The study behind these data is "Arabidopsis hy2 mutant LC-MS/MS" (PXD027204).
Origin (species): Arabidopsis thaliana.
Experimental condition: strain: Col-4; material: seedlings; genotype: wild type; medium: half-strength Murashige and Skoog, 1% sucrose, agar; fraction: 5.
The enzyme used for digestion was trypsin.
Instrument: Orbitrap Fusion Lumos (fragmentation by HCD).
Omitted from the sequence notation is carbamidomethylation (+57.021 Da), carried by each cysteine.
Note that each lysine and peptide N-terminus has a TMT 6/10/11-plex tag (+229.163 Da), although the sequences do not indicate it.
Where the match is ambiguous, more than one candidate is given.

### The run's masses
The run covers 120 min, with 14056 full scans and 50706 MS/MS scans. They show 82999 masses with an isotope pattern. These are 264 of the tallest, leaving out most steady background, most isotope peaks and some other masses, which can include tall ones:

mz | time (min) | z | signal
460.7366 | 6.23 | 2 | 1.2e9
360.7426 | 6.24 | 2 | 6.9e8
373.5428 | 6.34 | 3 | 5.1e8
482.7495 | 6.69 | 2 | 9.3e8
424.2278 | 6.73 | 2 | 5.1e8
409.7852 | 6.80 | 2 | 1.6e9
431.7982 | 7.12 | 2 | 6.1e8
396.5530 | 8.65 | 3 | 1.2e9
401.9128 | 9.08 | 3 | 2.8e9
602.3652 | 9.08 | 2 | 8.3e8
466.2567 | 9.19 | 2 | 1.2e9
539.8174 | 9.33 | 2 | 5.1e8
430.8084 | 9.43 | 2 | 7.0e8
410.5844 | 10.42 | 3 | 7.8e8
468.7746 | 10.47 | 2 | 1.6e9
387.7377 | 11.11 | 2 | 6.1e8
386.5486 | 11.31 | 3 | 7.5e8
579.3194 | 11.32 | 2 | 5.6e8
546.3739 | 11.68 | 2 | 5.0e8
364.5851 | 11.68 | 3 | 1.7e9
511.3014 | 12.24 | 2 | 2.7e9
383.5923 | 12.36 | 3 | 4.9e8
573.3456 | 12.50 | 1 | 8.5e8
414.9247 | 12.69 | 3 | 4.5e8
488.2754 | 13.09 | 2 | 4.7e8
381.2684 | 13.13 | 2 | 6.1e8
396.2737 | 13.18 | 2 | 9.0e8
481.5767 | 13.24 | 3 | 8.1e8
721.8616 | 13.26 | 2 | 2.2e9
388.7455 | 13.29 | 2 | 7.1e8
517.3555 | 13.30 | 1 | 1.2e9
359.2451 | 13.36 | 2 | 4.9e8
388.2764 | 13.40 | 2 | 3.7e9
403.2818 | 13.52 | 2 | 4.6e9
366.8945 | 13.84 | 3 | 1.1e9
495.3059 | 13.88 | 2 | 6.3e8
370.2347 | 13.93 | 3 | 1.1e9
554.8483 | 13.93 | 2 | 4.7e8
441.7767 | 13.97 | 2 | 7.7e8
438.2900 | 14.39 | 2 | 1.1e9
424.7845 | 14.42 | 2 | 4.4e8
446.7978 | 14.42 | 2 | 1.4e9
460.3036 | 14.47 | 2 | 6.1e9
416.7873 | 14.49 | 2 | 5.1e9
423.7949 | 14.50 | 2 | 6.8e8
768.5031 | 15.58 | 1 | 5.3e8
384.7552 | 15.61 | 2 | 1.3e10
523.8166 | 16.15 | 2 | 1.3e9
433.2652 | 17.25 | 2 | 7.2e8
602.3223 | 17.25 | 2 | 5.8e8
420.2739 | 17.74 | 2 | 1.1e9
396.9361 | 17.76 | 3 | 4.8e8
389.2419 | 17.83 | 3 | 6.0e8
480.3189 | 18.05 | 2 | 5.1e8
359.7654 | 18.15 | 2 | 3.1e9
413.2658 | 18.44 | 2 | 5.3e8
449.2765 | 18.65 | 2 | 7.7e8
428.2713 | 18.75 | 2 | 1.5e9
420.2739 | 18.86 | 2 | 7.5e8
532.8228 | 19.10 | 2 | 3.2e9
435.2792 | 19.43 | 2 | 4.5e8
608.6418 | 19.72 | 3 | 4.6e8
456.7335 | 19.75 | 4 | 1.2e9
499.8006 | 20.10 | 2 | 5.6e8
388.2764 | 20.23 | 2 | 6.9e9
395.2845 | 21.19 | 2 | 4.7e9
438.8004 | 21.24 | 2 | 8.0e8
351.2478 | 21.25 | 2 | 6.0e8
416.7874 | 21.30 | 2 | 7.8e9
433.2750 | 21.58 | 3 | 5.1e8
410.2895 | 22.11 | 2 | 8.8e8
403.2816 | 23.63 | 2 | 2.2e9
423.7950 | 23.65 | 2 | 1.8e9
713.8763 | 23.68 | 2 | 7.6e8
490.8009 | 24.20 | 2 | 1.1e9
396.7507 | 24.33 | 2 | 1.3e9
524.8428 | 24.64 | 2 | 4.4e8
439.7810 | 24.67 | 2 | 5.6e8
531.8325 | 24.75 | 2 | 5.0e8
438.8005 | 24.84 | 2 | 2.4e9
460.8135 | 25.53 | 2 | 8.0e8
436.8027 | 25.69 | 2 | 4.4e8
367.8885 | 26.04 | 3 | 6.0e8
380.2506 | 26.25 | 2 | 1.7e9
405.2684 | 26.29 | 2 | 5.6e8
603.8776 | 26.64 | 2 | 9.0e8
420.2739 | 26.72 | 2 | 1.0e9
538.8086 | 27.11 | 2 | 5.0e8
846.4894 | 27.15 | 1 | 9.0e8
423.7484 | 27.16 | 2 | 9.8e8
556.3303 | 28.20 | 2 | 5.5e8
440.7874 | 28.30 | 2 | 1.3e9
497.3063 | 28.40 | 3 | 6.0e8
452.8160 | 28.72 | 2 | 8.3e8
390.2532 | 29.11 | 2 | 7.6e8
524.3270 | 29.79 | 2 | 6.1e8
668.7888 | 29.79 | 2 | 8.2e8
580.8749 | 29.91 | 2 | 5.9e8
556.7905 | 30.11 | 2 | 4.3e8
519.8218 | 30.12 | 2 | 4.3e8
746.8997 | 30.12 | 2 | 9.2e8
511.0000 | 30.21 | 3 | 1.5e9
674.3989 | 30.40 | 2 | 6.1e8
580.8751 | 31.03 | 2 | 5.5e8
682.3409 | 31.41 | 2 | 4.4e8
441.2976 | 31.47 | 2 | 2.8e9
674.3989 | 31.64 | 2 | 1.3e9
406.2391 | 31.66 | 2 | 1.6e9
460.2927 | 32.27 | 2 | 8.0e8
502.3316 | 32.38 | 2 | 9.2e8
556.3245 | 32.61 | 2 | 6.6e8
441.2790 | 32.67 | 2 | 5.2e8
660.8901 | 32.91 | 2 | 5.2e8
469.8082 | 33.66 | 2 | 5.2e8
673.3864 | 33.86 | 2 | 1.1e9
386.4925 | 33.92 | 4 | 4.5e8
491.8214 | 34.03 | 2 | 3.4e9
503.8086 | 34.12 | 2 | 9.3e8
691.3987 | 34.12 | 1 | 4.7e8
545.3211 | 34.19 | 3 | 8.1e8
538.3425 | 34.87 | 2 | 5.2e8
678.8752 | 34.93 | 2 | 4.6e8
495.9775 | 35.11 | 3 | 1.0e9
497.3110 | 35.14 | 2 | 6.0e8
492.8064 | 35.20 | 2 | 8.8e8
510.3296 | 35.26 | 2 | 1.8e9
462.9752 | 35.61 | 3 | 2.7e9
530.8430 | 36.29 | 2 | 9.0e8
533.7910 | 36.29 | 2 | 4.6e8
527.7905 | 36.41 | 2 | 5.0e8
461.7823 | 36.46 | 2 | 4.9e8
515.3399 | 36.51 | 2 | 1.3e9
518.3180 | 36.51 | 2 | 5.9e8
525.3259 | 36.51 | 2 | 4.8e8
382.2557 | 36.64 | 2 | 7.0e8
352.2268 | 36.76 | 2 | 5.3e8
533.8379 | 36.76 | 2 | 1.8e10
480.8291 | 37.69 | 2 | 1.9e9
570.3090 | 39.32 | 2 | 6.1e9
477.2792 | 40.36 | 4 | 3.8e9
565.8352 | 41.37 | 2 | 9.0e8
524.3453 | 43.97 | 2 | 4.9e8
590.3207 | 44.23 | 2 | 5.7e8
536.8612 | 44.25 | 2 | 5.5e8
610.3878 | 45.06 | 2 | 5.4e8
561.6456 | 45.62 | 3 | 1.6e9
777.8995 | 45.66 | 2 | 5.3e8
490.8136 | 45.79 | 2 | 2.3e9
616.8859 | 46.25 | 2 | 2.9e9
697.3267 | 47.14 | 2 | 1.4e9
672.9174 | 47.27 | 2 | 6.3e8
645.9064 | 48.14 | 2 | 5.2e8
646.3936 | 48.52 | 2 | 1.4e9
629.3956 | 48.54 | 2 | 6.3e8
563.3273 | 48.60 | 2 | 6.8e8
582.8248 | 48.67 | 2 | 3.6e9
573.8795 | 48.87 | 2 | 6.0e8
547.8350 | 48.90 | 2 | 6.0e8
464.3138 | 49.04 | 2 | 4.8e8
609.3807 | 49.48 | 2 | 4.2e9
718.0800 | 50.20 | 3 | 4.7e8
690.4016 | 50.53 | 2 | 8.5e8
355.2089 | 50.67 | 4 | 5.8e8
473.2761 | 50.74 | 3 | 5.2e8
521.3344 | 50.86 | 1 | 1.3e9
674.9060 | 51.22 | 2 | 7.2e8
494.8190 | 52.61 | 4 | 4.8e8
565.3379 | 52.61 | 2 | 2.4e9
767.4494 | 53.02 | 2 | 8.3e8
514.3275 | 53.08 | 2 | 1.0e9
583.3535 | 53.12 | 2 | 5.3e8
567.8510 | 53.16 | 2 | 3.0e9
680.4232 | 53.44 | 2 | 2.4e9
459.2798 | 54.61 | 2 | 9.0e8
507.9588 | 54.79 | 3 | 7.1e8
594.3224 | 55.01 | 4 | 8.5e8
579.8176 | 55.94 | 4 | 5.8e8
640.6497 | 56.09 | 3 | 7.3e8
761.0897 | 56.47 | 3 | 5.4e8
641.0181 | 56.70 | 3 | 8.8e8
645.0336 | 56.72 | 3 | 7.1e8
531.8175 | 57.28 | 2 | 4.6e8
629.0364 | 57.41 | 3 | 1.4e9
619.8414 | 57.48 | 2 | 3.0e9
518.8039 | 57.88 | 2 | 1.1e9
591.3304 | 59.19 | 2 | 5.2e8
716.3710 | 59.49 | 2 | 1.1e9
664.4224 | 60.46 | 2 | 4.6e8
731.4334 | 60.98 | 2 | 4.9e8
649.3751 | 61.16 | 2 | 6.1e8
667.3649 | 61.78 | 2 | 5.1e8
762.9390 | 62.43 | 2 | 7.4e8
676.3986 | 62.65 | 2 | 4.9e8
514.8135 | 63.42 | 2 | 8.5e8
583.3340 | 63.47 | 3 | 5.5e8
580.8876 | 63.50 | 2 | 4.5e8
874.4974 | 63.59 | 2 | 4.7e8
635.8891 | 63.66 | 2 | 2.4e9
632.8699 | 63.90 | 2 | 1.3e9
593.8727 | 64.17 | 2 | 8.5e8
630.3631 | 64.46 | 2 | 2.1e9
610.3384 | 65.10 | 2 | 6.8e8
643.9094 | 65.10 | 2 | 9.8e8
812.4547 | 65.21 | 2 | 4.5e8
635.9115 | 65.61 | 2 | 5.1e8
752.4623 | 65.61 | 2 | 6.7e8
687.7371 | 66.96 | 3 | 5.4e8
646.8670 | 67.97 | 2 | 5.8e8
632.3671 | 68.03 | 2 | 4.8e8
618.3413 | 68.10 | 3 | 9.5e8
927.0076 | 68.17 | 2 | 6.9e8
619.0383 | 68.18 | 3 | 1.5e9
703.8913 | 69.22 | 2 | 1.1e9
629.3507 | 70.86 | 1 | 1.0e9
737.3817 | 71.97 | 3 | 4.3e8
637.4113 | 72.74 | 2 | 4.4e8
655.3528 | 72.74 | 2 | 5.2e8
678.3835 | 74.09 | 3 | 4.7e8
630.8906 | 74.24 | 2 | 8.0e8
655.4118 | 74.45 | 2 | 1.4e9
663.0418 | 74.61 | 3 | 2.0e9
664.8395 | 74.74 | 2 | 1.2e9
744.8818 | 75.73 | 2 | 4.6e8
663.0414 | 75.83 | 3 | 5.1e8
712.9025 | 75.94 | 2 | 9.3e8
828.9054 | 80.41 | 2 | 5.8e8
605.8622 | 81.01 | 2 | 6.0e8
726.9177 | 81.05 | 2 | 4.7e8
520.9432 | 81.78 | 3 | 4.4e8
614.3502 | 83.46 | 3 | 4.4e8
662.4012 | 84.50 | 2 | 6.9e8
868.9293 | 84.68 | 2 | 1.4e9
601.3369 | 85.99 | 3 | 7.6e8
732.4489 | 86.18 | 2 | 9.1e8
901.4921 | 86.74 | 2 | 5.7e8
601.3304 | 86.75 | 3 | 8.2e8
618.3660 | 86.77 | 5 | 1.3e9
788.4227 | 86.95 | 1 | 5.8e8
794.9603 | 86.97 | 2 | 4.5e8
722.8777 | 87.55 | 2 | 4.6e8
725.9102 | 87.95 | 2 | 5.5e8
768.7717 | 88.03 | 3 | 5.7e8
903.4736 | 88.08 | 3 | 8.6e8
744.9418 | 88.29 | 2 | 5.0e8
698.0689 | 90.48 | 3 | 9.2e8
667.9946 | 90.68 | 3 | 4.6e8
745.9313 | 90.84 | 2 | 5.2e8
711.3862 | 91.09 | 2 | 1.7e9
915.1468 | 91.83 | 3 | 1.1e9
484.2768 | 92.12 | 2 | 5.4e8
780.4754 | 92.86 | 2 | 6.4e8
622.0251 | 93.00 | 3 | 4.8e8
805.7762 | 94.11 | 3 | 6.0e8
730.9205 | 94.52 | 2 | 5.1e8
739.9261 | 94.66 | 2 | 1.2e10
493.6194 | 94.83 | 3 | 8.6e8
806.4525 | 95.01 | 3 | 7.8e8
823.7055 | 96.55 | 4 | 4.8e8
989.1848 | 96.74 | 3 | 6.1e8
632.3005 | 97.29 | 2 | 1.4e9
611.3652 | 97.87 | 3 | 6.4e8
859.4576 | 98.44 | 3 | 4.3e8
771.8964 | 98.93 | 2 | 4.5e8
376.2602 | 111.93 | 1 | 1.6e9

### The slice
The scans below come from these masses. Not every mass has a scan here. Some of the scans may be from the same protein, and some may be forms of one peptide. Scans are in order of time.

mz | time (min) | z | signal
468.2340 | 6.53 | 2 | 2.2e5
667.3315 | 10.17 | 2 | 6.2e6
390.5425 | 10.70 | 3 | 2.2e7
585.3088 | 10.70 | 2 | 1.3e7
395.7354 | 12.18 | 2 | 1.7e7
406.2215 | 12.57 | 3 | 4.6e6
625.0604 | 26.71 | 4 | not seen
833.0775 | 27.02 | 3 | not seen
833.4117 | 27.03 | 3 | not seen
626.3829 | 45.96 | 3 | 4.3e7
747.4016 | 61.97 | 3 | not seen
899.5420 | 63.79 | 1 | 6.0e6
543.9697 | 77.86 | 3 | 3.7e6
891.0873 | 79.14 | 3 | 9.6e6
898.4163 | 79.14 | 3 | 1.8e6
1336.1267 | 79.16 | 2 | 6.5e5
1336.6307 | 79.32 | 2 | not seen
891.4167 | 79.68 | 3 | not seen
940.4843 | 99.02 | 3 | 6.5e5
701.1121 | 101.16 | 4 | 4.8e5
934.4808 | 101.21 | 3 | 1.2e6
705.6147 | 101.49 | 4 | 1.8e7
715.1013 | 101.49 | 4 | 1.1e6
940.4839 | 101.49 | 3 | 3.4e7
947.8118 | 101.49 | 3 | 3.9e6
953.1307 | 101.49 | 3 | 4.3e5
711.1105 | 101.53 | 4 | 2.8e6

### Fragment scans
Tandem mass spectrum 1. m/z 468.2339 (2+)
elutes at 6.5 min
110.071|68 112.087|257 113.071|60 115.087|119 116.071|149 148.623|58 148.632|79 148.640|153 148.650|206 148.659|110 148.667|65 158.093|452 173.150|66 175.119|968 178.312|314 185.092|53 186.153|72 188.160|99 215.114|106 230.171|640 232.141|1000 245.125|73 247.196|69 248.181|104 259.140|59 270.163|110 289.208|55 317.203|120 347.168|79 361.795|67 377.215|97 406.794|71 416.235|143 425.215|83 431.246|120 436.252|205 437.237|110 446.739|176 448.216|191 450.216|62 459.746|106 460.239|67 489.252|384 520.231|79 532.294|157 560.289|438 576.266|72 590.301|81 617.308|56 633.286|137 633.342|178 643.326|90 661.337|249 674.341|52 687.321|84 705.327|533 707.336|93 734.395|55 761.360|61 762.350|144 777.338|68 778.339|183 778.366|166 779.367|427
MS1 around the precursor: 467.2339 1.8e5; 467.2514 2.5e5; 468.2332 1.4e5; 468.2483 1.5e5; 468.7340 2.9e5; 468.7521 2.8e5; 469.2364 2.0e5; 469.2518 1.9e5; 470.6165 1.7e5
Interpretation: DACAGGR - very low / EGCGGAR - very low
More than one sequence is compatible with the scan.
Explained peaks for the first candidate: 112.09 is immonium R-NH3, 158.09 is y1-NH3, 175.12 is y1, 215.11 is y2-NH3, 230.17 is whole tag, 232.14 is y2, 317.20 is a1, 416.24 is b2, 520.23 is y5, 576.27 is b3

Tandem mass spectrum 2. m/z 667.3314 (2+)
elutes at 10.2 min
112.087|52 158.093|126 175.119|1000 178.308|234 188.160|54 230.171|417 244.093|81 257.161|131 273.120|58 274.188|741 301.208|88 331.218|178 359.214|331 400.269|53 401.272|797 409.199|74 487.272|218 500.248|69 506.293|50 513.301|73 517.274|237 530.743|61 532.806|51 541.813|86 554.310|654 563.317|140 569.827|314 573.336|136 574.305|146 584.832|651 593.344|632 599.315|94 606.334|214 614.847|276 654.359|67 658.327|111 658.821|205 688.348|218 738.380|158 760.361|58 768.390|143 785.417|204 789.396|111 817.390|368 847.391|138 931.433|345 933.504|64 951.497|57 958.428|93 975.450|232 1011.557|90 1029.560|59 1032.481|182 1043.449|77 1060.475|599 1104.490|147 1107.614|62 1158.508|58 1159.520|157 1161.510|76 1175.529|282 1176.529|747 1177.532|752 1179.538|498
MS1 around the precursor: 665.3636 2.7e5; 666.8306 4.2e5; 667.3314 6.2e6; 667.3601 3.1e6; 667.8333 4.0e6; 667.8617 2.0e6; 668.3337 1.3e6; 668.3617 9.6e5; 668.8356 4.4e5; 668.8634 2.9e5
Interpretation: EQSNENEVR - high
Explained peaks: 112.09 is immonium R-NH3, 158.09 is y1-NH3, 175.12 is y1, 230.17 is whole tag, 257.16 is y2-NH3, 274.19 is y2, 331.22 is a1, 359.21 is b1, 487.27 is b2, 500.25 is y4-NH3, 517.27 is y4, 574.31 is b3, 658.33 is parent-H2O²⁺, 658.82 is parent-NH3²⁺, 688.35 is b4, 760.36 is y6, 789.40 is a5, 817.39 is b5, 847.39 is y7, 931.43 is b6, 958.43 is y8-NH3, 975.45 is y8, 1032.48 is a7, 1043.45 is b7-NH3, 1060.48 is b7

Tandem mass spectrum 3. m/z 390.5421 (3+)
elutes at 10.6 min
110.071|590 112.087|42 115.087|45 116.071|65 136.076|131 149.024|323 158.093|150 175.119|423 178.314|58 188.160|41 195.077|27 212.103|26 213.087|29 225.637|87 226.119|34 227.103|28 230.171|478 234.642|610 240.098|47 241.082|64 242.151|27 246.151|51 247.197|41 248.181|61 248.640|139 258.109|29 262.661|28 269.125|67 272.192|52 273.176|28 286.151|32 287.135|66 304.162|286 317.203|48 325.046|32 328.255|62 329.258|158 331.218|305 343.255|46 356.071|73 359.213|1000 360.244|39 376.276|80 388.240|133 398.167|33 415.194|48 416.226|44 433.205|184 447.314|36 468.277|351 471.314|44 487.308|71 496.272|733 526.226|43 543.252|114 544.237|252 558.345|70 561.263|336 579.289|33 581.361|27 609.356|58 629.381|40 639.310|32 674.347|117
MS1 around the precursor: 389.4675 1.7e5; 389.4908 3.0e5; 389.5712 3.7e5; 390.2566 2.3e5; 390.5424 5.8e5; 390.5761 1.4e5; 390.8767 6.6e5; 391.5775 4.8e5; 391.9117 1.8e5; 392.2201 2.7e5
Interpretation: EHLQEER - high
Explained peaks: 110.07 is immonium H, 112.09 is immonium R-NH3, 158.09 is y1-NH3, 175.12 is y1, 230.17 is whole tag, 240.10 is int QE-H2O, 242.15 is int LQ, 248.64 is b2²⁺, 258.11 is int QE, 286.15 is y2-H2O, 287.14 is y2-NH3, 304.16 is y2, 331.22 is a1, 359.21 is b1, 415.19 is y3-H2O, 433.21 is y3, 468.28 is a2, 496.27 is b2, 543.25 is y4-H2O, 544.24 is y4-NH3, 561.26 is y4, 581.36 is a3, 609.36 is b3, 674.35 is y5

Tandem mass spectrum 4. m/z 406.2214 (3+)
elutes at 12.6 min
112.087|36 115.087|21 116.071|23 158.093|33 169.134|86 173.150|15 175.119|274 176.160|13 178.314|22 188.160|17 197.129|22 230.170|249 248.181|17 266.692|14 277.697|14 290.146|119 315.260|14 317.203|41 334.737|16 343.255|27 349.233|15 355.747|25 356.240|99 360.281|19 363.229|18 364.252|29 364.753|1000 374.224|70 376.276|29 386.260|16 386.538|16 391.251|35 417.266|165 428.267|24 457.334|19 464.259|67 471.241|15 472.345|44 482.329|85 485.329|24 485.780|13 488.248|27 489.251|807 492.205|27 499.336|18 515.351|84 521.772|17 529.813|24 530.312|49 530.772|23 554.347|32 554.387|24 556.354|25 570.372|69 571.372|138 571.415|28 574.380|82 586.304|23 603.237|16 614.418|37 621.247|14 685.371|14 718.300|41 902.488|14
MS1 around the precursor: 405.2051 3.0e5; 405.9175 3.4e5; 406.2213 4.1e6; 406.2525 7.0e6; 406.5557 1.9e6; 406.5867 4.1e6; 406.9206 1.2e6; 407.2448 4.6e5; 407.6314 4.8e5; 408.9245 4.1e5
Interpretation: LRPESDDR - high
Explained peaks: 112.09 is immonium R-NH3, 158.09 is y1-NH3, 175.12 is y1, 230.17 is whole tag, 290.15 is y2, 315.26 is a1, 343.26 is b1, 363.23 is b4²⁺, 464.26 is b6²⁺, 482.33 is b2-NH3, 492.21 is y4, 521.77 is b7²⁺, 603.24 is y5-H2O, 621.25 is y5, 718.30 is y6

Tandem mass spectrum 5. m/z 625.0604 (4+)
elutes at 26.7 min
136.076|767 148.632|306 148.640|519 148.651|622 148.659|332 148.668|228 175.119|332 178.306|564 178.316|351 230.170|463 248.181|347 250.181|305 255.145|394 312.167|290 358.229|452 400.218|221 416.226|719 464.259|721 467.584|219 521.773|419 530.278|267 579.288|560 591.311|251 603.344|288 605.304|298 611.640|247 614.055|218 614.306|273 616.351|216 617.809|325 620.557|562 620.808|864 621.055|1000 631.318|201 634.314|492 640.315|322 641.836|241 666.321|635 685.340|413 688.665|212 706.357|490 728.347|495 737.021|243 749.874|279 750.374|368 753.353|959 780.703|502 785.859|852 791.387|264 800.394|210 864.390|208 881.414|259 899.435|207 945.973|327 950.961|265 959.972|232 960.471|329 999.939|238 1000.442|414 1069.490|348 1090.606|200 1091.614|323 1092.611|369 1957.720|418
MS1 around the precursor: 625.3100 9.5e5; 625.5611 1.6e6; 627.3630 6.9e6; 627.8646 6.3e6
Compared with scan 4, this peptide measures about 1280.57 Da heavier. Shared peaks include that scan's b6²⁺, b7²⁺ and y1.
Interpretation: LRPESDDRTESTQSSYSGPR - high
Explained peaks: 136.08 is immonium Y, 175.12 is y1, 230.17 is whole tag, 250.18 is b2²⁺, 255.15 is y2-NH3, 312.17 is y3-NH3, 400.22 is b8³⁺, 416.23 is y4, 464.26 is b6²⁺, 521.77 is b7²⁺, 579.29 is y5, 591.31 is b8-NH3²⁺, 620.56 is parent-H2O⁴⁺, 620.81 is parent-NH3⁴⁺, 621.06 is parent-NH3⁴⁺ iso1, 640.32 is b15³⁺, 641.84 is b9-NH3²⁺, 666.32 is y6, 706.36 is b10-NH3²⁺, 728.35 is y13²⁺, 749.87 is b11-NH3²⁺, 750.37 is b11-NH3²⁺ iso1, 753.35 is y7, 785.86 is y14²⁺, 800.39 is b12-NH3²⁺, 864.39 is y8-NH3, 881.41 is y8, 950.96 is b15-H2O²⁺, 959.97 is b15²⁺, 960.47 is b15²⁺ iso1, 999.94 is y18²⁺, 1000.44 is y18²⁺ iso1, 1069.49 is y10

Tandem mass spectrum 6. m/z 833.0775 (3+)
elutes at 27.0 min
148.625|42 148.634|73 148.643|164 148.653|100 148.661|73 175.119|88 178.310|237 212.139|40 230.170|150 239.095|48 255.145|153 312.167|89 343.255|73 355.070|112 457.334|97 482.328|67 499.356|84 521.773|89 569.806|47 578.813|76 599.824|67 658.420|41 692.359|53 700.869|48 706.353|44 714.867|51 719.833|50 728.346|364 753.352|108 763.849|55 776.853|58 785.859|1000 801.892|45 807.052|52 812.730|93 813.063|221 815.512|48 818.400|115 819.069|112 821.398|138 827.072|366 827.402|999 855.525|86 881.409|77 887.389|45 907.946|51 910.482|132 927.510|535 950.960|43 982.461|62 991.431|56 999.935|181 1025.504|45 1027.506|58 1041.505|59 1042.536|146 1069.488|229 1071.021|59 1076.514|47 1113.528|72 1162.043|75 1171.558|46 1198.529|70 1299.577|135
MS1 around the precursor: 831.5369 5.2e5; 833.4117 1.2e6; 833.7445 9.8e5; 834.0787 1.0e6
Same neutral mass as scan 5, in a different charge state and at about the same time. The peaks in common include that scan's b7²⁺, y1, y7, y8, y10, y13²⁺, y14²⁺ and y18²⁺.
Interpretation: LRPESDDRTESTQSSYSGPR - high
Explained peaks: 175.12 is y1, 230.17 is whole tag, 255.15 is y2-NH3, 312.17 is y3-NH3, 343.26 is b1, 482.33 is b2-NH3, 499.36 is b2, 521.77 is b7²⁺, 599.82 is b8²⁺, 706.35 is b10-NH3²⁺, 714.87 is b10²⁺, 719.83 is y13-NH3²⁺, 728.35 is y13²⁺, 753.35 is y7, 776.85 is y14-H2O²⁺, 785.86 is y14²⁺, 827.07 is parent-H2O³⁺, 827.40 is parent-NH3³⁺, 881.41 is y8, 907.95 is b14-NH3²⁺, 910.48 is b6-NH3, 927.51 is b6, 950.96 is b15-H2O²⁺, 982.46 is y9, 991.43 is y18-NH3²⁺, 999.94 is y18²⁺, 1025.50 is b7-NH3, 1041.51 is b16²⁺, 1042.54 is b7, 1069.49 is y10, 1076.51 is b17-NH3²⁺, 1113.53 is b18²⁺, 1162.04 is b19²⁺, 1198.53 is y11, 1299.58 is y12

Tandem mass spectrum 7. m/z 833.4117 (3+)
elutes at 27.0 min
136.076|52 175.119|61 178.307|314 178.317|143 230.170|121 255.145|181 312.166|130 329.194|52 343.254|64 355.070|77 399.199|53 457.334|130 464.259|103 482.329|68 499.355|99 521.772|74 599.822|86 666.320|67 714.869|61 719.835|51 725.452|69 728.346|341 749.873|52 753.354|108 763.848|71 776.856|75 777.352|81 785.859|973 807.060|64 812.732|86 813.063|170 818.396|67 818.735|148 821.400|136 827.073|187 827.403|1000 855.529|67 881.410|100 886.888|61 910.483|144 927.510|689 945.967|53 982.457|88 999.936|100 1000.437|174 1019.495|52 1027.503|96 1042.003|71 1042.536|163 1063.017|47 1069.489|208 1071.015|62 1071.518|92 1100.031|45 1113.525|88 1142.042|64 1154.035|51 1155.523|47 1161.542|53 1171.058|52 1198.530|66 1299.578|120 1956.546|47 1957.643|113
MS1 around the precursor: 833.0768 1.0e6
Interpretation: LRPESDDRTESTQSSYSGPR via the M+1 peak - high
Explained peaks: 136.08 is immonium Y, 175.12 is y1, 230.17 is whole tag, 255.15 is y2-NH3, 312.17 is y3-NH3, 329.19 is y3, 343.25 is b1, 399.20 is y4-NH3, 464.26 is b6²⁺, 482.33 is b2-NH3, 499.36 is b2, 521.77 is b7²⁺, 599.82 is b8²⁺, 666.32 is y6, 714.87 is b10²⁺, 719.84 is y13-NH3²⁺, 725.45 is b4, 728.35 is y13²⁺, 749.87 is b11-NH3²⁺, 753.35 is y7, 776.86 is y14-H2O²⁺, 777.35 is y14-NH3²⁺, 785.86 is y14²⁺, 827.07 is parent-H2O³⁺, 827.40 is parent-NH3³⁺, 881.41 is y8, 886.89 is y16²⁺, 910.48 is b6-NH3, 927.51 is b6, 982.46 is y9, 999.94 is y18²⁺, 1000.44 is y18²⁺ iso1, 1042.54 is b7, 1069.49 is y10, 1113.53 is b18²⁺, 1198.53 is y11, 1299.58 is y12

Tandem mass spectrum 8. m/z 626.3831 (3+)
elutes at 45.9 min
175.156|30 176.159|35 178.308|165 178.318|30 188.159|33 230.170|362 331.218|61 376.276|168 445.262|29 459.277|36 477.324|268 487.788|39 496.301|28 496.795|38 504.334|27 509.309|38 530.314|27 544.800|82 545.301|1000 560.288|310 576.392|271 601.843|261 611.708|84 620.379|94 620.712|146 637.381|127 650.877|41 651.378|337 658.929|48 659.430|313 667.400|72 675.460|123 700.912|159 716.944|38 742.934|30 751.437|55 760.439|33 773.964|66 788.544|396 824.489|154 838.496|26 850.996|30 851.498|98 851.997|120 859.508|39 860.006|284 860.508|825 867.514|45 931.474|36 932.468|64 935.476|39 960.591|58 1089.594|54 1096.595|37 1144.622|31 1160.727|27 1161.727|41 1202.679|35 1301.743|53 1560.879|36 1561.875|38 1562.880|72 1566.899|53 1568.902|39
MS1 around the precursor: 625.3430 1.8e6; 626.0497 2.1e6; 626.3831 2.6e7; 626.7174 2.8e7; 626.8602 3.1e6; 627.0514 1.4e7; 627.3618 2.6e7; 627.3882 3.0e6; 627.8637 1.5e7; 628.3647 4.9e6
Interpretation: TNDKGDLVVTK - high
Explained peaks: 230.17 is whole tag, 331.22 is b1, 376.28 is y1, 445.26 is b2, 459.28 is b4²⁺, 477.32 is y2, 487.79 is b5²⁺, 530.31 is int DKG, 545.30 is b6²⁺, 560.29 is b3, 576.39 is y3, 601.84 is b7²⁺, 620.38 is parent-H2O³⁺, 620.71 is parent-NH3³⁺, 651.38 is b8²⁺, 659.43 is y8²⁺, 675.46 is y4, 700.91 is b9²⁺, 716.94 is y9²⁺, 751.44 is b10²⁺, 773.96 is y10²⁺, 788.54 is y5, 960.59 is y7, 1089.59 is b6, 1202.68 is b7, 1301.74 is b8

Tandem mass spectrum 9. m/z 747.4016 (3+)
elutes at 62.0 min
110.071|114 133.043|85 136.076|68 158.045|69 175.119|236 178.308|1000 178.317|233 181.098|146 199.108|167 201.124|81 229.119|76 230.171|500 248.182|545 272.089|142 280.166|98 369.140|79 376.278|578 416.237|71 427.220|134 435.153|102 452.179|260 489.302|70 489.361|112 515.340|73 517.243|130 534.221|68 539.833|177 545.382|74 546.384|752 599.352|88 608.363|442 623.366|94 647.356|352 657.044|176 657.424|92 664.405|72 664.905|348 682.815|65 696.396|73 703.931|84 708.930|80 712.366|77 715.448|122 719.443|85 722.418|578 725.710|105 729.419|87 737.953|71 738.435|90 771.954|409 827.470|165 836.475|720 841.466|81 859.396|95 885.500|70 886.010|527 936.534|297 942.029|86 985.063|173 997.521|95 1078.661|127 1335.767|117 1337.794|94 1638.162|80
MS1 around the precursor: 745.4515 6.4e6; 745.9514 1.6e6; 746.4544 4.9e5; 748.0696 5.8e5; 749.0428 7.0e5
Interpretation: no reliable match

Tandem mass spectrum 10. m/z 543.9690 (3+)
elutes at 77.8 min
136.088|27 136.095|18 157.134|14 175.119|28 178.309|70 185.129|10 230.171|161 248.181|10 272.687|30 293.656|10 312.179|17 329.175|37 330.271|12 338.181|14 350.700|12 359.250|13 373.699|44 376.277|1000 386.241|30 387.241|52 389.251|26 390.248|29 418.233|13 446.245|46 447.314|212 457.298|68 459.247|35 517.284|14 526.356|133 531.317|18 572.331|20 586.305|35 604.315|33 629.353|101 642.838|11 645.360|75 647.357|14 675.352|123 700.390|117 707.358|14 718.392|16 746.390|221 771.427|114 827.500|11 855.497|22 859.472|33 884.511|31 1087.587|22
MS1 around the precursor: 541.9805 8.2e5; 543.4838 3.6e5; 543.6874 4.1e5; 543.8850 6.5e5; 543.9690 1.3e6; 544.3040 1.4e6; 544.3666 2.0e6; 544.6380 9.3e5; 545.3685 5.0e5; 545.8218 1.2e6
Interpretation: TN[Deamidated]ASAALAAGIFHR - high
Explained peaks: 175.12 is y1, 230.17 is whole tag, 312.18 is y2, 350.70 is y6²⁺, 446.25 is b2, 459.25 is y3, 517.28 is b3, 572.33 is y4, 586.31 is b4-H2O, 604.32 is b4, 629.35 is y5, 647.36 is a5, 675.35 is b5, 700.39 is y6, 718.39 is a6, 746.39 is b6, 771.43 is y7, 859.47 is b7, 884.51 is y8

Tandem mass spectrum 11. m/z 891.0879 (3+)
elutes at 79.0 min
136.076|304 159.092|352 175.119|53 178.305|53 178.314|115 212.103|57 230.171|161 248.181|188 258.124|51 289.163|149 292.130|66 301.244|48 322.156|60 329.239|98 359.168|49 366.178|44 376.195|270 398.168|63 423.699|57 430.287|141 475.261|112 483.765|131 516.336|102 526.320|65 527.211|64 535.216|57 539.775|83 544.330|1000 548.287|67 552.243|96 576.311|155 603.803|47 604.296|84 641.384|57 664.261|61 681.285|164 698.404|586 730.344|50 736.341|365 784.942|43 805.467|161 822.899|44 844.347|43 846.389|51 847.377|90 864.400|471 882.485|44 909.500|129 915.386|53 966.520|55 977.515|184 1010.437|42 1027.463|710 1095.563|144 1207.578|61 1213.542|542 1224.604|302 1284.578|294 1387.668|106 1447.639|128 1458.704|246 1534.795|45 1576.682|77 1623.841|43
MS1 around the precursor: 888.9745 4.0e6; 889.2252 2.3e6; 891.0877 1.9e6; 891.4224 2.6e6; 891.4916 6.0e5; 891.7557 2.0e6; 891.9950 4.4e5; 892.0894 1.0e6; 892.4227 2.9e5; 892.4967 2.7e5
Interpretation: VTNPGPNGEEYAWYQCTVSGGR - high
Explained peaks: 136.08 is immonium Y, 159.09 is immonium W, 175.12 is y1, 212.10 is int NP, 230.17 is whole tag, 258.12 is int AW, 289.16 is y3, 292.13 is int YQ, 301.24 is a1, 329.24 is b1, 359.17 is y4-NH3, 366.18 is int NPGP, 376.20 is y4, 398.17 is int PNGE, 423.70 is y8-H2O²⁺, 430.29 is b2, 475.26 is y5, 516.34 is a3, 526.32 is b3-H2O, 527.21 is int PNGEE, 544.33 is b3, 552.24 is int PGPNGE, 576.31 is y6, 641.38 is b4, 698.40 is b5, 736.34 is y7, 846.39 is y8-H2O, 847.38 is y8-NH3, 864.40 is y8, 909.50 is b7, 966.52 is b8, 1010.44 is y9-NH3, 1027.46 is y9, 1095.56 is b9, 1207.58 is b10-NH3, 1213.54 is y10, 1224.60 is b10, 1284.58 is y11, 1387.67 is b11, 1447.64 is y12, 1458.70 is b12, 1576.68 is y13

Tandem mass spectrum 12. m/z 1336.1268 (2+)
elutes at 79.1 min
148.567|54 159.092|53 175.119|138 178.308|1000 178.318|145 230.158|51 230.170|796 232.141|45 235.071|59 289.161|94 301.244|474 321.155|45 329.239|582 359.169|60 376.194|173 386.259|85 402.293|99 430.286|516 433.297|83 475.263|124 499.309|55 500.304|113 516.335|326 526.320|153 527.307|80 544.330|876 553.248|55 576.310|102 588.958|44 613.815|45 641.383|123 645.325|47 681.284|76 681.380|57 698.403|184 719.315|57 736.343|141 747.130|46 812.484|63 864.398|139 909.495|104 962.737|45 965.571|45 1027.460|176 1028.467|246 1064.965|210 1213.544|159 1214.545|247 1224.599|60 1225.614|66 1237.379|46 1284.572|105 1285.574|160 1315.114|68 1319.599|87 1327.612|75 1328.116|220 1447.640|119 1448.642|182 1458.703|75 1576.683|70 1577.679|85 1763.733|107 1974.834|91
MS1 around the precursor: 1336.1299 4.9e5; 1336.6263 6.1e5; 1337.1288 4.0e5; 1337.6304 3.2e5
The same neutral mass as scan 11, in a different charge state and at about the same time. The peaks in common include that scan's y6, y7, y8, y9, y10, y11, y12 and y13.
Interpretation: VTNPGPNGEEYAWYQCTVSGGR - high
Explained peaks: 159.09 is immonium W, 175.12 is y1, 230.17 is whole tag, 232.14 is y2, 289.16 is y3, 301.24 is a1, 329.24 is b1, 359.17 is y4-NH3, 376.19 is y4, 402.29 is a2, 430.29 is b2, 475.26 is y5, 516.34 is a3, 526.32 is b3-H2O, 527.31 is b3-NH3, 544.33 is b3, 576.31 is y6, 641.38 is b4, 681.38 is b5-NH3, 698.40 is b5, 719.32 is y7-NH3, 736.34 is y7, 864.40 is y8, 909.50 is b7, 1027.46 is y9, 1213.54 is y10, 1224.60 is b10, 1284.57 is y11, 1285.57 is y11 iso1, 1327.61 is parent-NH3²⁺, 1328.12 is parent-NH3²⁺ iso1, 1447.64 is y12, 1448.64 is y12 iso1, 1458.70 is b12, 1576.68 is y13, 1577.68 is y13 iso1

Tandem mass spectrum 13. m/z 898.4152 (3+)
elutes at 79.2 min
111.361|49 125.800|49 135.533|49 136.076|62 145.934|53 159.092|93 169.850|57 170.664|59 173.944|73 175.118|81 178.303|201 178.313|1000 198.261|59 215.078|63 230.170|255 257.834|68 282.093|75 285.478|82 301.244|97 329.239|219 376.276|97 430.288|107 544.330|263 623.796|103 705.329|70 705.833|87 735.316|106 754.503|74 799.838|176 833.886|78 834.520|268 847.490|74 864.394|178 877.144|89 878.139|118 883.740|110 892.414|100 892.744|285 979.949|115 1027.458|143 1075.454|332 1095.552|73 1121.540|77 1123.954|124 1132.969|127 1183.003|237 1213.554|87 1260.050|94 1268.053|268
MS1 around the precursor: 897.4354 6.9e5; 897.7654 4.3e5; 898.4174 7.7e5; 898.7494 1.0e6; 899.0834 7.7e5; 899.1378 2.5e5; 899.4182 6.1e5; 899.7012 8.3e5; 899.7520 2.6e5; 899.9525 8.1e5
Interpretation: VTNPGPNGEEYAWYQCTVSGGR with a sodium ion in place of a proton (+21.982 Da) (unlocalised) - low
Explained peaks: 136.08 is immonium Y, 159.09 is immonium W, 175.12 is y1, 230.17 is whole tag, 301.24 is a1, 329.24 is b1, 430.29 is b2, 544.33 is b3, 799.84 is y13²⁺, 864.39 is y8, 892.41 is parent-H2O³⁺, 892.74 is parent-NH3³⁺, 1027.46 is y9, 1075.45 is y19²⁺, 1095.55 is b9, 1123.95 is y20-NH3²⁺, 1183.00 is y21²⁺, 1213.55 is y10

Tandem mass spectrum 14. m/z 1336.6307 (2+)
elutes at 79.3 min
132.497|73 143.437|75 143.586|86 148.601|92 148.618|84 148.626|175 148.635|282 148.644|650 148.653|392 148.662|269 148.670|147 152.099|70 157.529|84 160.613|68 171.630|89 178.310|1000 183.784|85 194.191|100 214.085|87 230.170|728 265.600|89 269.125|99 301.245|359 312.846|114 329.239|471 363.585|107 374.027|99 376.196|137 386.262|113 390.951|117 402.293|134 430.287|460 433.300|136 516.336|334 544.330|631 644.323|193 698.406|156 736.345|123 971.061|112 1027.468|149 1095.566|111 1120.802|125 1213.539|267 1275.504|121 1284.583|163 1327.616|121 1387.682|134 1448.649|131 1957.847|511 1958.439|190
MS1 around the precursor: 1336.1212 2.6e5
Interpretation: VTNPGPNGEEYAWYQCTVSGGR via the M+1 peak - fairly high
Explained peaks: 230.17 is whole tag, 269.13 is int NPG, 301.25 is a1, 329.24 is b1, 376.20 is y4, 402.29 is a2, 430.29 is b2, 516.34 is a3, 544.33 is b3, 698.41 is b5, 736.35 is y7, 1027.47 is y9, 1095.57 is b9, 1213.54 is y10, 1284.58 is y11, 1327.62 is parent-NH3²⁺, 1387.68 is b11

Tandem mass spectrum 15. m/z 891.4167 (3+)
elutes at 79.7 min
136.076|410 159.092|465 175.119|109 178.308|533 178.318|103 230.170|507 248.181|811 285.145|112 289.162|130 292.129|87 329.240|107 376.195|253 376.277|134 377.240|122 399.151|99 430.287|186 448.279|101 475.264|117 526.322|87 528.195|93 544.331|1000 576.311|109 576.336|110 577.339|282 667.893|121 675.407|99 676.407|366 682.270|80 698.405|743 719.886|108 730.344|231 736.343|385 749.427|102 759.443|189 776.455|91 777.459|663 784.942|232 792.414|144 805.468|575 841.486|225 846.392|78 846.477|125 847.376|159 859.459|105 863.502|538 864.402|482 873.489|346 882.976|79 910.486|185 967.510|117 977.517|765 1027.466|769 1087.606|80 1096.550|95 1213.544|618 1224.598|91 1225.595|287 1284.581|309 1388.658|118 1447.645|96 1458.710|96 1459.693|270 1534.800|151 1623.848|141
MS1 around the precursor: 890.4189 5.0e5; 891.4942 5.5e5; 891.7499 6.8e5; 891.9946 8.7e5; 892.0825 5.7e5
Against scan 11, this peptide measures about 0.99 Da heavier. Shared peaks include scan 11's y5, y6, y7, y8, y9, y10, y11 and y12. Moved by the same mass: that scan's b7 to 910.49, b8 to 967.51, b9 to 1096.55, b10 to 1225.60, b11 to 1388.66.
Interpretation: VTNPGPN[Deamidated]GEEYAWYQCTVSGGR - high
Explained peaks: 136.08 is immonium Y, 159.09 is immonium W, 175.12 is y1, 230.17 is whole tag, 289.16 is y3, 292.13 is int YQ, 329.24 is b1, 376.20 is y4, 399.15 is int PN[Deamidated]GE, 430.29 is b2, 475.26 is y5, 526.32 is b3-H2O, 528.20 is int PN[Deamidated]GEE, 544.33 is b3, 576.31 is y6, 698.41 is b5, 736.34 is y7, 846.39 is y8-H2O, 847.38 is y8-NH3, 864.40 is y8, 910.49 is b7, 967.51 is b8, 1027.47 is y9, 1096.55 is b9, 1213.54 is y10, 1225.60 is b10, 1284.58 is y11, 1388.66 is b11, 1447.65 is y12, 1459.69 is b12

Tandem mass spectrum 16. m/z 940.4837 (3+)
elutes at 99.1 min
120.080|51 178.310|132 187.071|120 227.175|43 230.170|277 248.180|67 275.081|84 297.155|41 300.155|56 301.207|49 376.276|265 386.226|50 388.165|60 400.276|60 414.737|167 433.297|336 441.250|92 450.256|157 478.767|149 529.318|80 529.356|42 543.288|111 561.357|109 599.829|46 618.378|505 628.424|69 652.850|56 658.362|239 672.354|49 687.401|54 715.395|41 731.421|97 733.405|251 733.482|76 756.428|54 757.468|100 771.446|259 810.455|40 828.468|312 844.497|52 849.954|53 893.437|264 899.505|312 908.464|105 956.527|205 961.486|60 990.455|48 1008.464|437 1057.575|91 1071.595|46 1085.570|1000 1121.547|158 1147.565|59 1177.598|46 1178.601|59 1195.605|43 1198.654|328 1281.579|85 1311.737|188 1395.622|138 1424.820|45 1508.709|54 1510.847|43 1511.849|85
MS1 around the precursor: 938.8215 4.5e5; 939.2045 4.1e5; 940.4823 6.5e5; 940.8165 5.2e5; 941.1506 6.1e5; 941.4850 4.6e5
Interpretation: AVEELGAGEILLNCIDCDGQGK - high
Explained peaks: 187.07 is int GE, 227.18 is int IL, 230.17 is whole tag, 275.08 is int NC, 300.16 is int ELG, 301.21 is b1, 376.28 is y1, 388.17 is int LNC, 400.28 is b2, 433.30 is y2, 529.32 is b3, 561.36 is y3, 618.38 is y4, 658.36 is b4, 715.40 is y5-H2O, 733.41 is y5, 771.45 is b5, 810.46 is b6-H2O, 828.47 is b6, 893.44 is y6, 899.51 is b7, 956.53 is b8, 990.46 is y7-H2O, 1008.46 is y7, 1057.58 is a9, 1085.57 is b9, 1121.55 is y8, 1198.65 is b10, 1281.58 is y9, 1311.74 is b11, 1395.62 is y10, 1424.82 is b12, 1508.71 is y11

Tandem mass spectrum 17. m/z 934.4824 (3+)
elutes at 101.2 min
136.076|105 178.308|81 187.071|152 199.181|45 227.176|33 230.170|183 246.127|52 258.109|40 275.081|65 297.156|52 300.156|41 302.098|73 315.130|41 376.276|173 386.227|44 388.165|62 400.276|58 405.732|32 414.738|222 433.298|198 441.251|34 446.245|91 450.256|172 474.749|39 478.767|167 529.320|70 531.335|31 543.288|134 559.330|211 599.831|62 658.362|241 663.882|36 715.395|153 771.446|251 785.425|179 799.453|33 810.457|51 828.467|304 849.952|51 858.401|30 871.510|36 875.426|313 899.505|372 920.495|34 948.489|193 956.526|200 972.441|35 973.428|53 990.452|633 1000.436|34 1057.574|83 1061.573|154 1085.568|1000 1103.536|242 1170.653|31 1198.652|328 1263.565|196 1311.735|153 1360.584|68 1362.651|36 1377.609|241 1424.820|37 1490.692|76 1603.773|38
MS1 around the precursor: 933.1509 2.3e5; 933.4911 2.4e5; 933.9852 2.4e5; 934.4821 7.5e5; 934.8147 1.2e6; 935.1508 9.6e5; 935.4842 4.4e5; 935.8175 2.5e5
Relative to scan 16, the neutral mass is about 18.00 Da lighter. Recurring here: scan 16's b7, b8, b9, b10, b11, b12, y1 and y2. Shifted by that mass: scan 16's y5 to 715.40, y6 to 875.43, y7 to 990.45, y8 to 1103.54, y9 to 1263.57.
Interpretation: AVEELGAGEILLNCIDCD[Dehydrated]GQGK - fairly high
Explained peaks: 187.07 is int GE, 199.18 is int IL-CO, 227.18 is int IL, 230.17 is whole tag, 258.11 is int AGE, 275.08 is int NC, 300.16 is int ELG, 315.13 is int GAGE, 376.28 is y1, 388.17 is int LNC, 400.28 is b2, 433.30 is y2, 529.32 is b3, 658.36 is b4, 715.40 is y5, 771.45 is b5, 810.46 is b6-H2O, 828.47 is b6, 858.40 is y6-NH3, 871.51 is a7, 875.43 is y6, 899.51 is b7, 956.53 is b8, 972.44 is y7-H2O, 973.43 is y7-NH3, 990.45 is y7, 1057.57 is a9, 1085.57 is b9, 1103.54 is y8, 1170.65 is a10, 1198.65 is b10, 1263.57 is y9, 1311.74 is b11, 1360.58 is y10-NH3, 1377.61 is y10, 1424.82 is b12, 1490.69 is y11, 1603.77 is y12

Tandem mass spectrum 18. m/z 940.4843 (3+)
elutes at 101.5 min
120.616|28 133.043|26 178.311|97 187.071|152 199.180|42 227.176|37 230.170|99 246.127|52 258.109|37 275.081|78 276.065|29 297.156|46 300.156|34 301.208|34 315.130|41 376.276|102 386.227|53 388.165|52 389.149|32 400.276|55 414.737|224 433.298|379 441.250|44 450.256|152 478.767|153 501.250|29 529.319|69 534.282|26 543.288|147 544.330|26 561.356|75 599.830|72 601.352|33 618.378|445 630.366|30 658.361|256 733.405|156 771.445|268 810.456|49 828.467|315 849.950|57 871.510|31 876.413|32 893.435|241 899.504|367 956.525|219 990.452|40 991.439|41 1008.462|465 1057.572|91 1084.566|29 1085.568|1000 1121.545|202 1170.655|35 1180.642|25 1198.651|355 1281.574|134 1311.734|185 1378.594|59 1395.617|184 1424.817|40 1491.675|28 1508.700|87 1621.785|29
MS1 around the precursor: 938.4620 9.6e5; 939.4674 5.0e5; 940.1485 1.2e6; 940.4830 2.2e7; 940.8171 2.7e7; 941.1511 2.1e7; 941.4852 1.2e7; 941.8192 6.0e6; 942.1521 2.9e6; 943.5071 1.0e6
Same precursor as scan 16, but 2 min later. The peaks in common include scan 16's y4, y5, y6, y7, y8, y9, y10 and y11.
Interpretation: AVEELGAGEILLNCIDCDGQGK - high
Explained peaks: 133.04 is immonium C(cam), 187.07 is int GE, 199.18 is int IL-CO, 227.18 is int IL, 230.17 is whole tag, 258.11 is int AGE, 275.08 is int NC, 276.07 is int DC, 300.16 is int ELG, 301.21 is b1, 315.13 is int GAGE, 376.28 is y1, 388.17 is int LNC, 389.15 is int CID, 400.28 is b2, 433.30 is y2, 501.25 is int LLNC, 529.32 is b3, 544.33 is y3-NH3, 561.36 is y3, 601.35 is y4-NH3, 618.38 is y4, 630.37 is a4, 658.36 is b4, 733.41 is y5, 771.45 is b5, 810.46 is b6-H2O, 828.47 is b6, 871.51 is a7, 876.41 is y6-NH3, 893.44 is y6, 899.50 is b7, 956.53 is b8, 990.45 is y7-H2O, 991.44 is y7-NH3, 1008.46 is y7, 1057.57 is a9, 1085.57 is b9, 1121.55 is y8, 1170.66 is a10, 1180.64 is b10-H2O, 1198.65 is b10, 1281.57 is y9, 1311.73 is b11, 1378.59 is y10-NH3, 1395.62 is y10, 1424.82 is b12, 1491.68 is y11-NH3, 1508.70 is y11, 1621.79 is y12

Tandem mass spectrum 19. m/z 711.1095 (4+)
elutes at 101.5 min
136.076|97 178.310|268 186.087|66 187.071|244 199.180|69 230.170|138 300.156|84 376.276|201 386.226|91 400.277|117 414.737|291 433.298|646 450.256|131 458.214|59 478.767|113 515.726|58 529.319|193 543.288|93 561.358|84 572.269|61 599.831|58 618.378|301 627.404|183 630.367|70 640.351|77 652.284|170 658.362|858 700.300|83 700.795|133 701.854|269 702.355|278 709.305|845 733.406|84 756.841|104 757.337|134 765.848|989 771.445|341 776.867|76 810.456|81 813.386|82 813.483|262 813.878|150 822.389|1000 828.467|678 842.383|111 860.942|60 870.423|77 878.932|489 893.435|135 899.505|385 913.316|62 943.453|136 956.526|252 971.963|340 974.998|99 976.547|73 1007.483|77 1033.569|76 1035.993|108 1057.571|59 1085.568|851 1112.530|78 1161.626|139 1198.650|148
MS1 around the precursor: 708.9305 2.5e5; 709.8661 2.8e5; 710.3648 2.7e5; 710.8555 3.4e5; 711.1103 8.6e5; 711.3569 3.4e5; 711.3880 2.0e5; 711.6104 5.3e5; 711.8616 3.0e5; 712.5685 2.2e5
Compared with scan 18, this peptide measures about 21.98 Da heavier. Shared peaks include scan 18's b9, b10, y1, y2, y3, y4, y5 and y6.
Interpretation: AVEELGAGEILLNCIDCDGQGK and a sodium ion in place of a proton (+21.982 Da), position not fixed by the fragments - fairly high
Explained peaks: 186.09 is int GQ, 187.07 is int GE, 230.17 is whole tag, 300.16 is int ELG, 376.28 is y1, 400.28 is b2, 433.30 is y2, 515.73 is y7²⁺, 529.32 is b3, 561.36 is y3, 572.27 is y8²⁺, 618.38 is y4, 630.37 is a4, 640.35 is b4-H2O, 652.28 is y9²⁺, 658.36 is b4, 700.30 is y10-H2O²⁺, 700.80 is y10-NH3²⁺, 709.31 is y10²⁺, 733.41 is y5, 756.84 is y11-H2O²⁺, 757.34 is y11-NH3²⁺, 765.85 is y11²⁺, 771.45 is b5, 810.46 is b6-H2O, 813.39 is y12-H2O²⁺, 813.88 is y12-NH3²⁺, 822.39 is y12²⁺, 828.47 is b6, 870.42 is y13-NH3²⁺, 878.93 is y13²⁺, 893.44 is y6, 899.51 is b7, 943.45 is y14²⁺, 956.53 is b8, 971.96 is y15²⁺, 1007.48 is y16²⁺, 1035.99 is y17²⁺, 1057.57 is a9, 1085.57 is b9, 1198.65 is b10

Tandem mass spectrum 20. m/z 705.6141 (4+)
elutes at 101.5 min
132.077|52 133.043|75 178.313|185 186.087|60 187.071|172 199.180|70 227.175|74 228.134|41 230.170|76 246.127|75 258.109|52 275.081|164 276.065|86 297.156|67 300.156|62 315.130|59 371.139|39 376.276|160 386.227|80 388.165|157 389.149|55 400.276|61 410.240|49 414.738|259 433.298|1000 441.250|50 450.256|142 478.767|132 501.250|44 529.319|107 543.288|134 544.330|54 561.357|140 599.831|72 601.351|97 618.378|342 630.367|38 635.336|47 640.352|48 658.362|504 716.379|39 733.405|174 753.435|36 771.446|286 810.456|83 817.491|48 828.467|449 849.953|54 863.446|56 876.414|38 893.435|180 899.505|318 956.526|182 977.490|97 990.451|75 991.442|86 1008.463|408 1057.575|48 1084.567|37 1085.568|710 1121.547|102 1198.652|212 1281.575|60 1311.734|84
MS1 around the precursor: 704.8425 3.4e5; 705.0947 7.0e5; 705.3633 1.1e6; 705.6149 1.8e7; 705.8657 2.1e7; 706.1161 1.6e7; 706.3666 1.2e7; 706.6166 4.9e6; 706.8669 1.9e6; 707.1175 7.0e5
Same neutral mass as scan 16, at another charge, but 2 min later. The peaks in common include that scan's y2, y3, y4, y5, y6, y7, y8 and y9.
Interpretation: AVEELGAGEILLNCIDCDGQGK - high
Explained peaks: 133.04 is immonium C(cam), 186.09 is int GQ, 187.07 is int GE, 199.18 is int IL-CO, 227.18 is int IL, 228.13 is int LN, 230.17 is whole tag, 258.11 is int AGE, 275.08 is int NC, 276.07 is int DC, 300.16 is int ELG, 315.13 is int GAGE, 376.28 is y1, 388.17 is int LNC, 389.15 is int CID, 400.28 is b2, 433.30 is y2, 501.25 is int LLNC, 529.32 is b3, 544.33 is y3-NH3, 561.36 is y3, 601.35 is y4-NH3, 618.38 is y4, 630.37 is a4, 640.35 is b4-H2O, 658.36 is b4, 716.38 is y5-NH3, 733.41 is y5, 753.44 is b5-H2O, 771.45 is b5, 810.46 is b6-H2O, 828.47 is b6, 876.41 is y6-NH3, 893.44 is y6, 899.51 is b7, 956.53 is b8, 990.45 is y7-H2O, 991.44 is y7-NH3, 1008.46 is y7, 1057.58 is a9, 1085.57 is b9, 1121.55 is y8, 1198.65 is b10, 1281.58 is y9, 1311.73 is b11

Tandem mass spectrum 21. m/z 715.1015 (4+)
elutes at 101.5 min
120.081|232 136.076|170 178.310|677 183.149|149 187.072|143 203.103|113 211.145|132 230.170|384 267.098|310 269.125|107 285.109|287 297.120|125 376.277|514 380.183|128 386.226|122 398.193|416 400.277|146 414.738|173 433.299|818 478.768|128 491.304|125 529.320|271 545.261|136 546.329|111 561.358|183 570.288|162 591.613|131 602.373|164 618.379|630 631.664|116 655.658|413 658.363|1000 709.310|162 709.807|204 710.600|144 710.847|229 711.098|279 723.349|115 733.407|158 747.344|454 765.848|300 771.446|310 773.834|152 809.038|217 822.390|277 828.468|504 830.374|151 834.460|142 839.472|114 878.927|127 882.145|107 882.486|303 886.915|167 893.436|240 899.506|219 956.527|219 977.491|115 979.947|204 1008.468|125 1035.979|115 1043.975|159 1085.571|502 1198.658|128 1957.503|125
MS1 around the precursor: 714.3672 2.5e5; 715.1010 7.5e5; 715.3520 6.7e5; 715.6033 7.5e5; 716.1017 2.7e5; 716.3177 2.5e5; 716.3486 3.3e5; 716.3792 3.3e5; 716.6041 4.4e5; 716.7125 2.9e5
Relative to scan 18, this peptide measures about 37.95 Da heavier. Recurring here: that scan's b9, b10, y1, y2, y3, y4, y5 and y6.
Interpretation: AVEELGAGEILLNCIDCDGQGK + a calcium ion in place of two protons (+37.947 Da) (site open) - fairly high
Explained peaks: 187.07 is int GE, 230.17 is whole tag, 376.28 is y1, 400.28 is b2, 433.30 is y2, 529.32 is b3, 561.36 is y3, 618.38 is y4, 658.36 is b4, 710.60 is parent-H2O⁴⁺, 710.85 is parent-NH3⁴⁺, 711.10 is parent-NH3⁴⁺ iso1, 733.41 is y5, 771.45 is b5, 773.83 is y11²⁺, 828.47 is b6, 830.37 is y12²⁺, 886.92 is y13²⁺, 893.44 is y6, 899.51 is b7, 956.53 is b8, 979.95 is y15²⁺, 1043.98 is y17²⁺, 1085.57 is b9, 1198.66 is b10

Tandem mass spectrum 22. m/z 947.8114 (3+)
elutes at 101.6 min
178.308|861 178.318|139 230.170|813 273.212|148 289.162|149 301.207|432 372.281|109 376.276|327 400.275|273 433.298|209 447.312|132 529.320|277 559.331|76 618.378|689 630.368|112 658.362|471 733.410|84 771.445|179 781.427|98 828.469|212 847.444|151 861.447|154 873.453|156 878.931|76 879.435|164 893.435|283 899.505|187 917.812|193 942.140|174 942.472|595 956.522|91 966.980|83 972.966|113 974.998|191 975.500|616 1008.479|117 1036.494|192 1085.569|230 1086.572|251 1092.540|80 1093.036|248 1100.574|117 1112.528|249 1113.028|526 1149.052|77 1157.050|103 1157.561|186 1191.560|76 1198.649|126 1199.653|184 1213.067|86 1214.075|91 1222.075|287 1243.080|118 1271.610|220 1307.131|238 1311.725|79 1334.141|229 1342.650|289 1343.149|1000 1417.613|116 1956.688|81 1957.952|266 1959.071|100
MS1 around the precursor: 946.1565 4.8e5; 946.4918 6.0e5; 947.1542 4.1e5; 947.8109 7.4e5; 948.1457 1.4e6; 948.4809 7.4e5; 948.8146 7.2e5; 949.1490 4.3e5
The same neutral mass as scan 19, in a different charge state and at about the same time. The peaks in common include that scan's b9, b10, y1, y2, y4, y5, y6 and y13²⁺.
Interpretation: AVEELGAGEILLNCIDCDGQGK with a sodium ion in place of a proton (+21.982 Da); the site is not settled - fairly high
Explained peaks: 230.17 is whole tag, 273.21 is a1, 301.21 is b1, 372.28 is a2, 376.28 is y1, 400.28 is b2, 433.30 is y2, 529.32 is b3, 618.38 is y4, 630.37 is a4, 658.36 is b4, 733.41 is y5, 771.45 is b5, 828.47 is b6, 878.93 is y13²⁺, 893.44 is y6, 899.51 is b7, 942.14 is parent-NH3³⁺, 956.52 is b8, 1085.57 is b9, 1086.57 is b9 iso1, 1092.54 is y18²⁺, 1157.05 is y19²⁺, 1157.56 is y19²⁺ iso1, 1198.65 is b10, 1199.65 is b10 iso1, 1213.07 is y20-NH3²⁺, 1311.73 is b11, 1417.61 is y10

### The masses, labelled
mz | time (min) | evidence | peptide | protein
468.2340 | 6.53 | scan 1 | DACAGGR (only a guess) | -
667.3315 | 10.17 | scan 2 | EQSNENEVR | HISN4
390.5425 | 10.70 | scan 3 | EHLQEER | HISN4
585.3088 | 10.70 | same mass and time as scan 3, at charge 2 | EHLQEER | HISN4
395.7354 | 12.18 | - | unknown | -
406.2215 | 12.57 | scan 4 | LRPESDDR | Putative peptide transporter protein (Q8VZN7)
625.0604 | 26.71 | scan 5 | LRPESDDRTESTQSSYSGPR | Putative peptide transporter protein (Q8VZN7)
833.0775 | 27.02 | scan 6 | LRPESDDRTESTQSSYSGPR | Putative peptide transporter protein (Q8VZN7)
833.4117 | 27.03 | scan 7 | LRPESDDRTESTQSSYSGPR via the M+1 peak | Putative peptide transporter protein (Q8VZN7)
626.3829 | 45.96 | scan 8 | TNDKGDLVVTK | HISN4
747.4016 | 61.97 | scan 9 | unknown | -
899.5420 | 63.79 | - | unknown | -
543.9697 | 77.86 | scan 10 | TN[Deamidated]ASAALAAGIFHR | HISN4
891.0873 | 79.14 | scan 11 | VTNPGPNGEEYAWYQCTVSGGR | HISN4
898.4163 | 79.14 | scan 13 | VTNPGPNGEEYAWYQCTVSGGR and a sodium ion in place of a proton (+21.982 Da), position not fixed by the fragments (only a guess) | HISN4, if the peptide is right
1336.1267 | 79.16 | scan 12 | VTNPGPNGEEYAWYQCTVSGGR | HISN4
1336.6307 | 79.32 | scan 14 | VTNPGPNGEEYAWYQCTVSGGR via the M+1 peak | HISN4
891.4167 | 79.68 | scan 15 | VTNPGPN[Deamidated]GEEYAWYQCTVSGGR | HISN4
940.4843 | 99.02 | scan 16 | AVEELGAGEILLNCIDCDGQGK | HISN4
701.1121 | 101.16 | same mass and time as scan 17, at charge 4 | AVEELGAGEILLNCIDCD[Dehydrated]GQGK | HISN4
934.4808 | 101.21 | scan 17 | AVEELGAGEILLNCIDCD[Dehydrated]GQGK | HISN4
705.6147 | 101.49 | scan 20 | AVEELGAGEILLNCIDCDGQGK | HISN4
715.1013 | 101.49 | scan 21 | AVEELGAGEILLNCIDCDGQGK, carrying a calcium ion in place of two protons (+37.947 Da) at an undetermined site | HISN4
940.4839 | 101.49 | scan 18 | AVEELGAGEILLNCIDCDGQGK | HISN4
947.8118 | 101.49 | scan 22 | AVEELGAGEILLNCIDCDGQGK with a sodium ion in place of a proton (+21.982 Da); the site is not settled | HISN4
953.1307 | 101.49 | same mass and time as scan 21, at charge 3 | AVEELGAGEILLNCIDCDGQGK plus a calcium ion in place of two protons (+37.947 Da), site not determined | HISN4
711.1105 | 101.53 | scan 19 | AVEELGAGEILLNCIDCDGQGK with a sodium ion in place of a proton (+21.982 Da) (unlocalised) | HISN4

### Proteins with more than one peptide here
- Scans 2, 3, 8, 10, 11, 12, 14, 15, 16, 17, 18, 19, 20, 21 and 22: 6 peptides of Imidazole glycerol phosphate synthase hisHF, chloroplastic (HISN4, Q9SZ30). These scans cover residues 292-302, 310-318, 466-487, 500-521, 558-571 and 581-587 of its 592 residues. Scan 13 may belong here too.
- Scans 4, 5, 6 and 7: 2 peptides of Putative peptide transporter protein (At1g64500, Q8VZN7). These scans cover residues 150-169 of its 368 residues.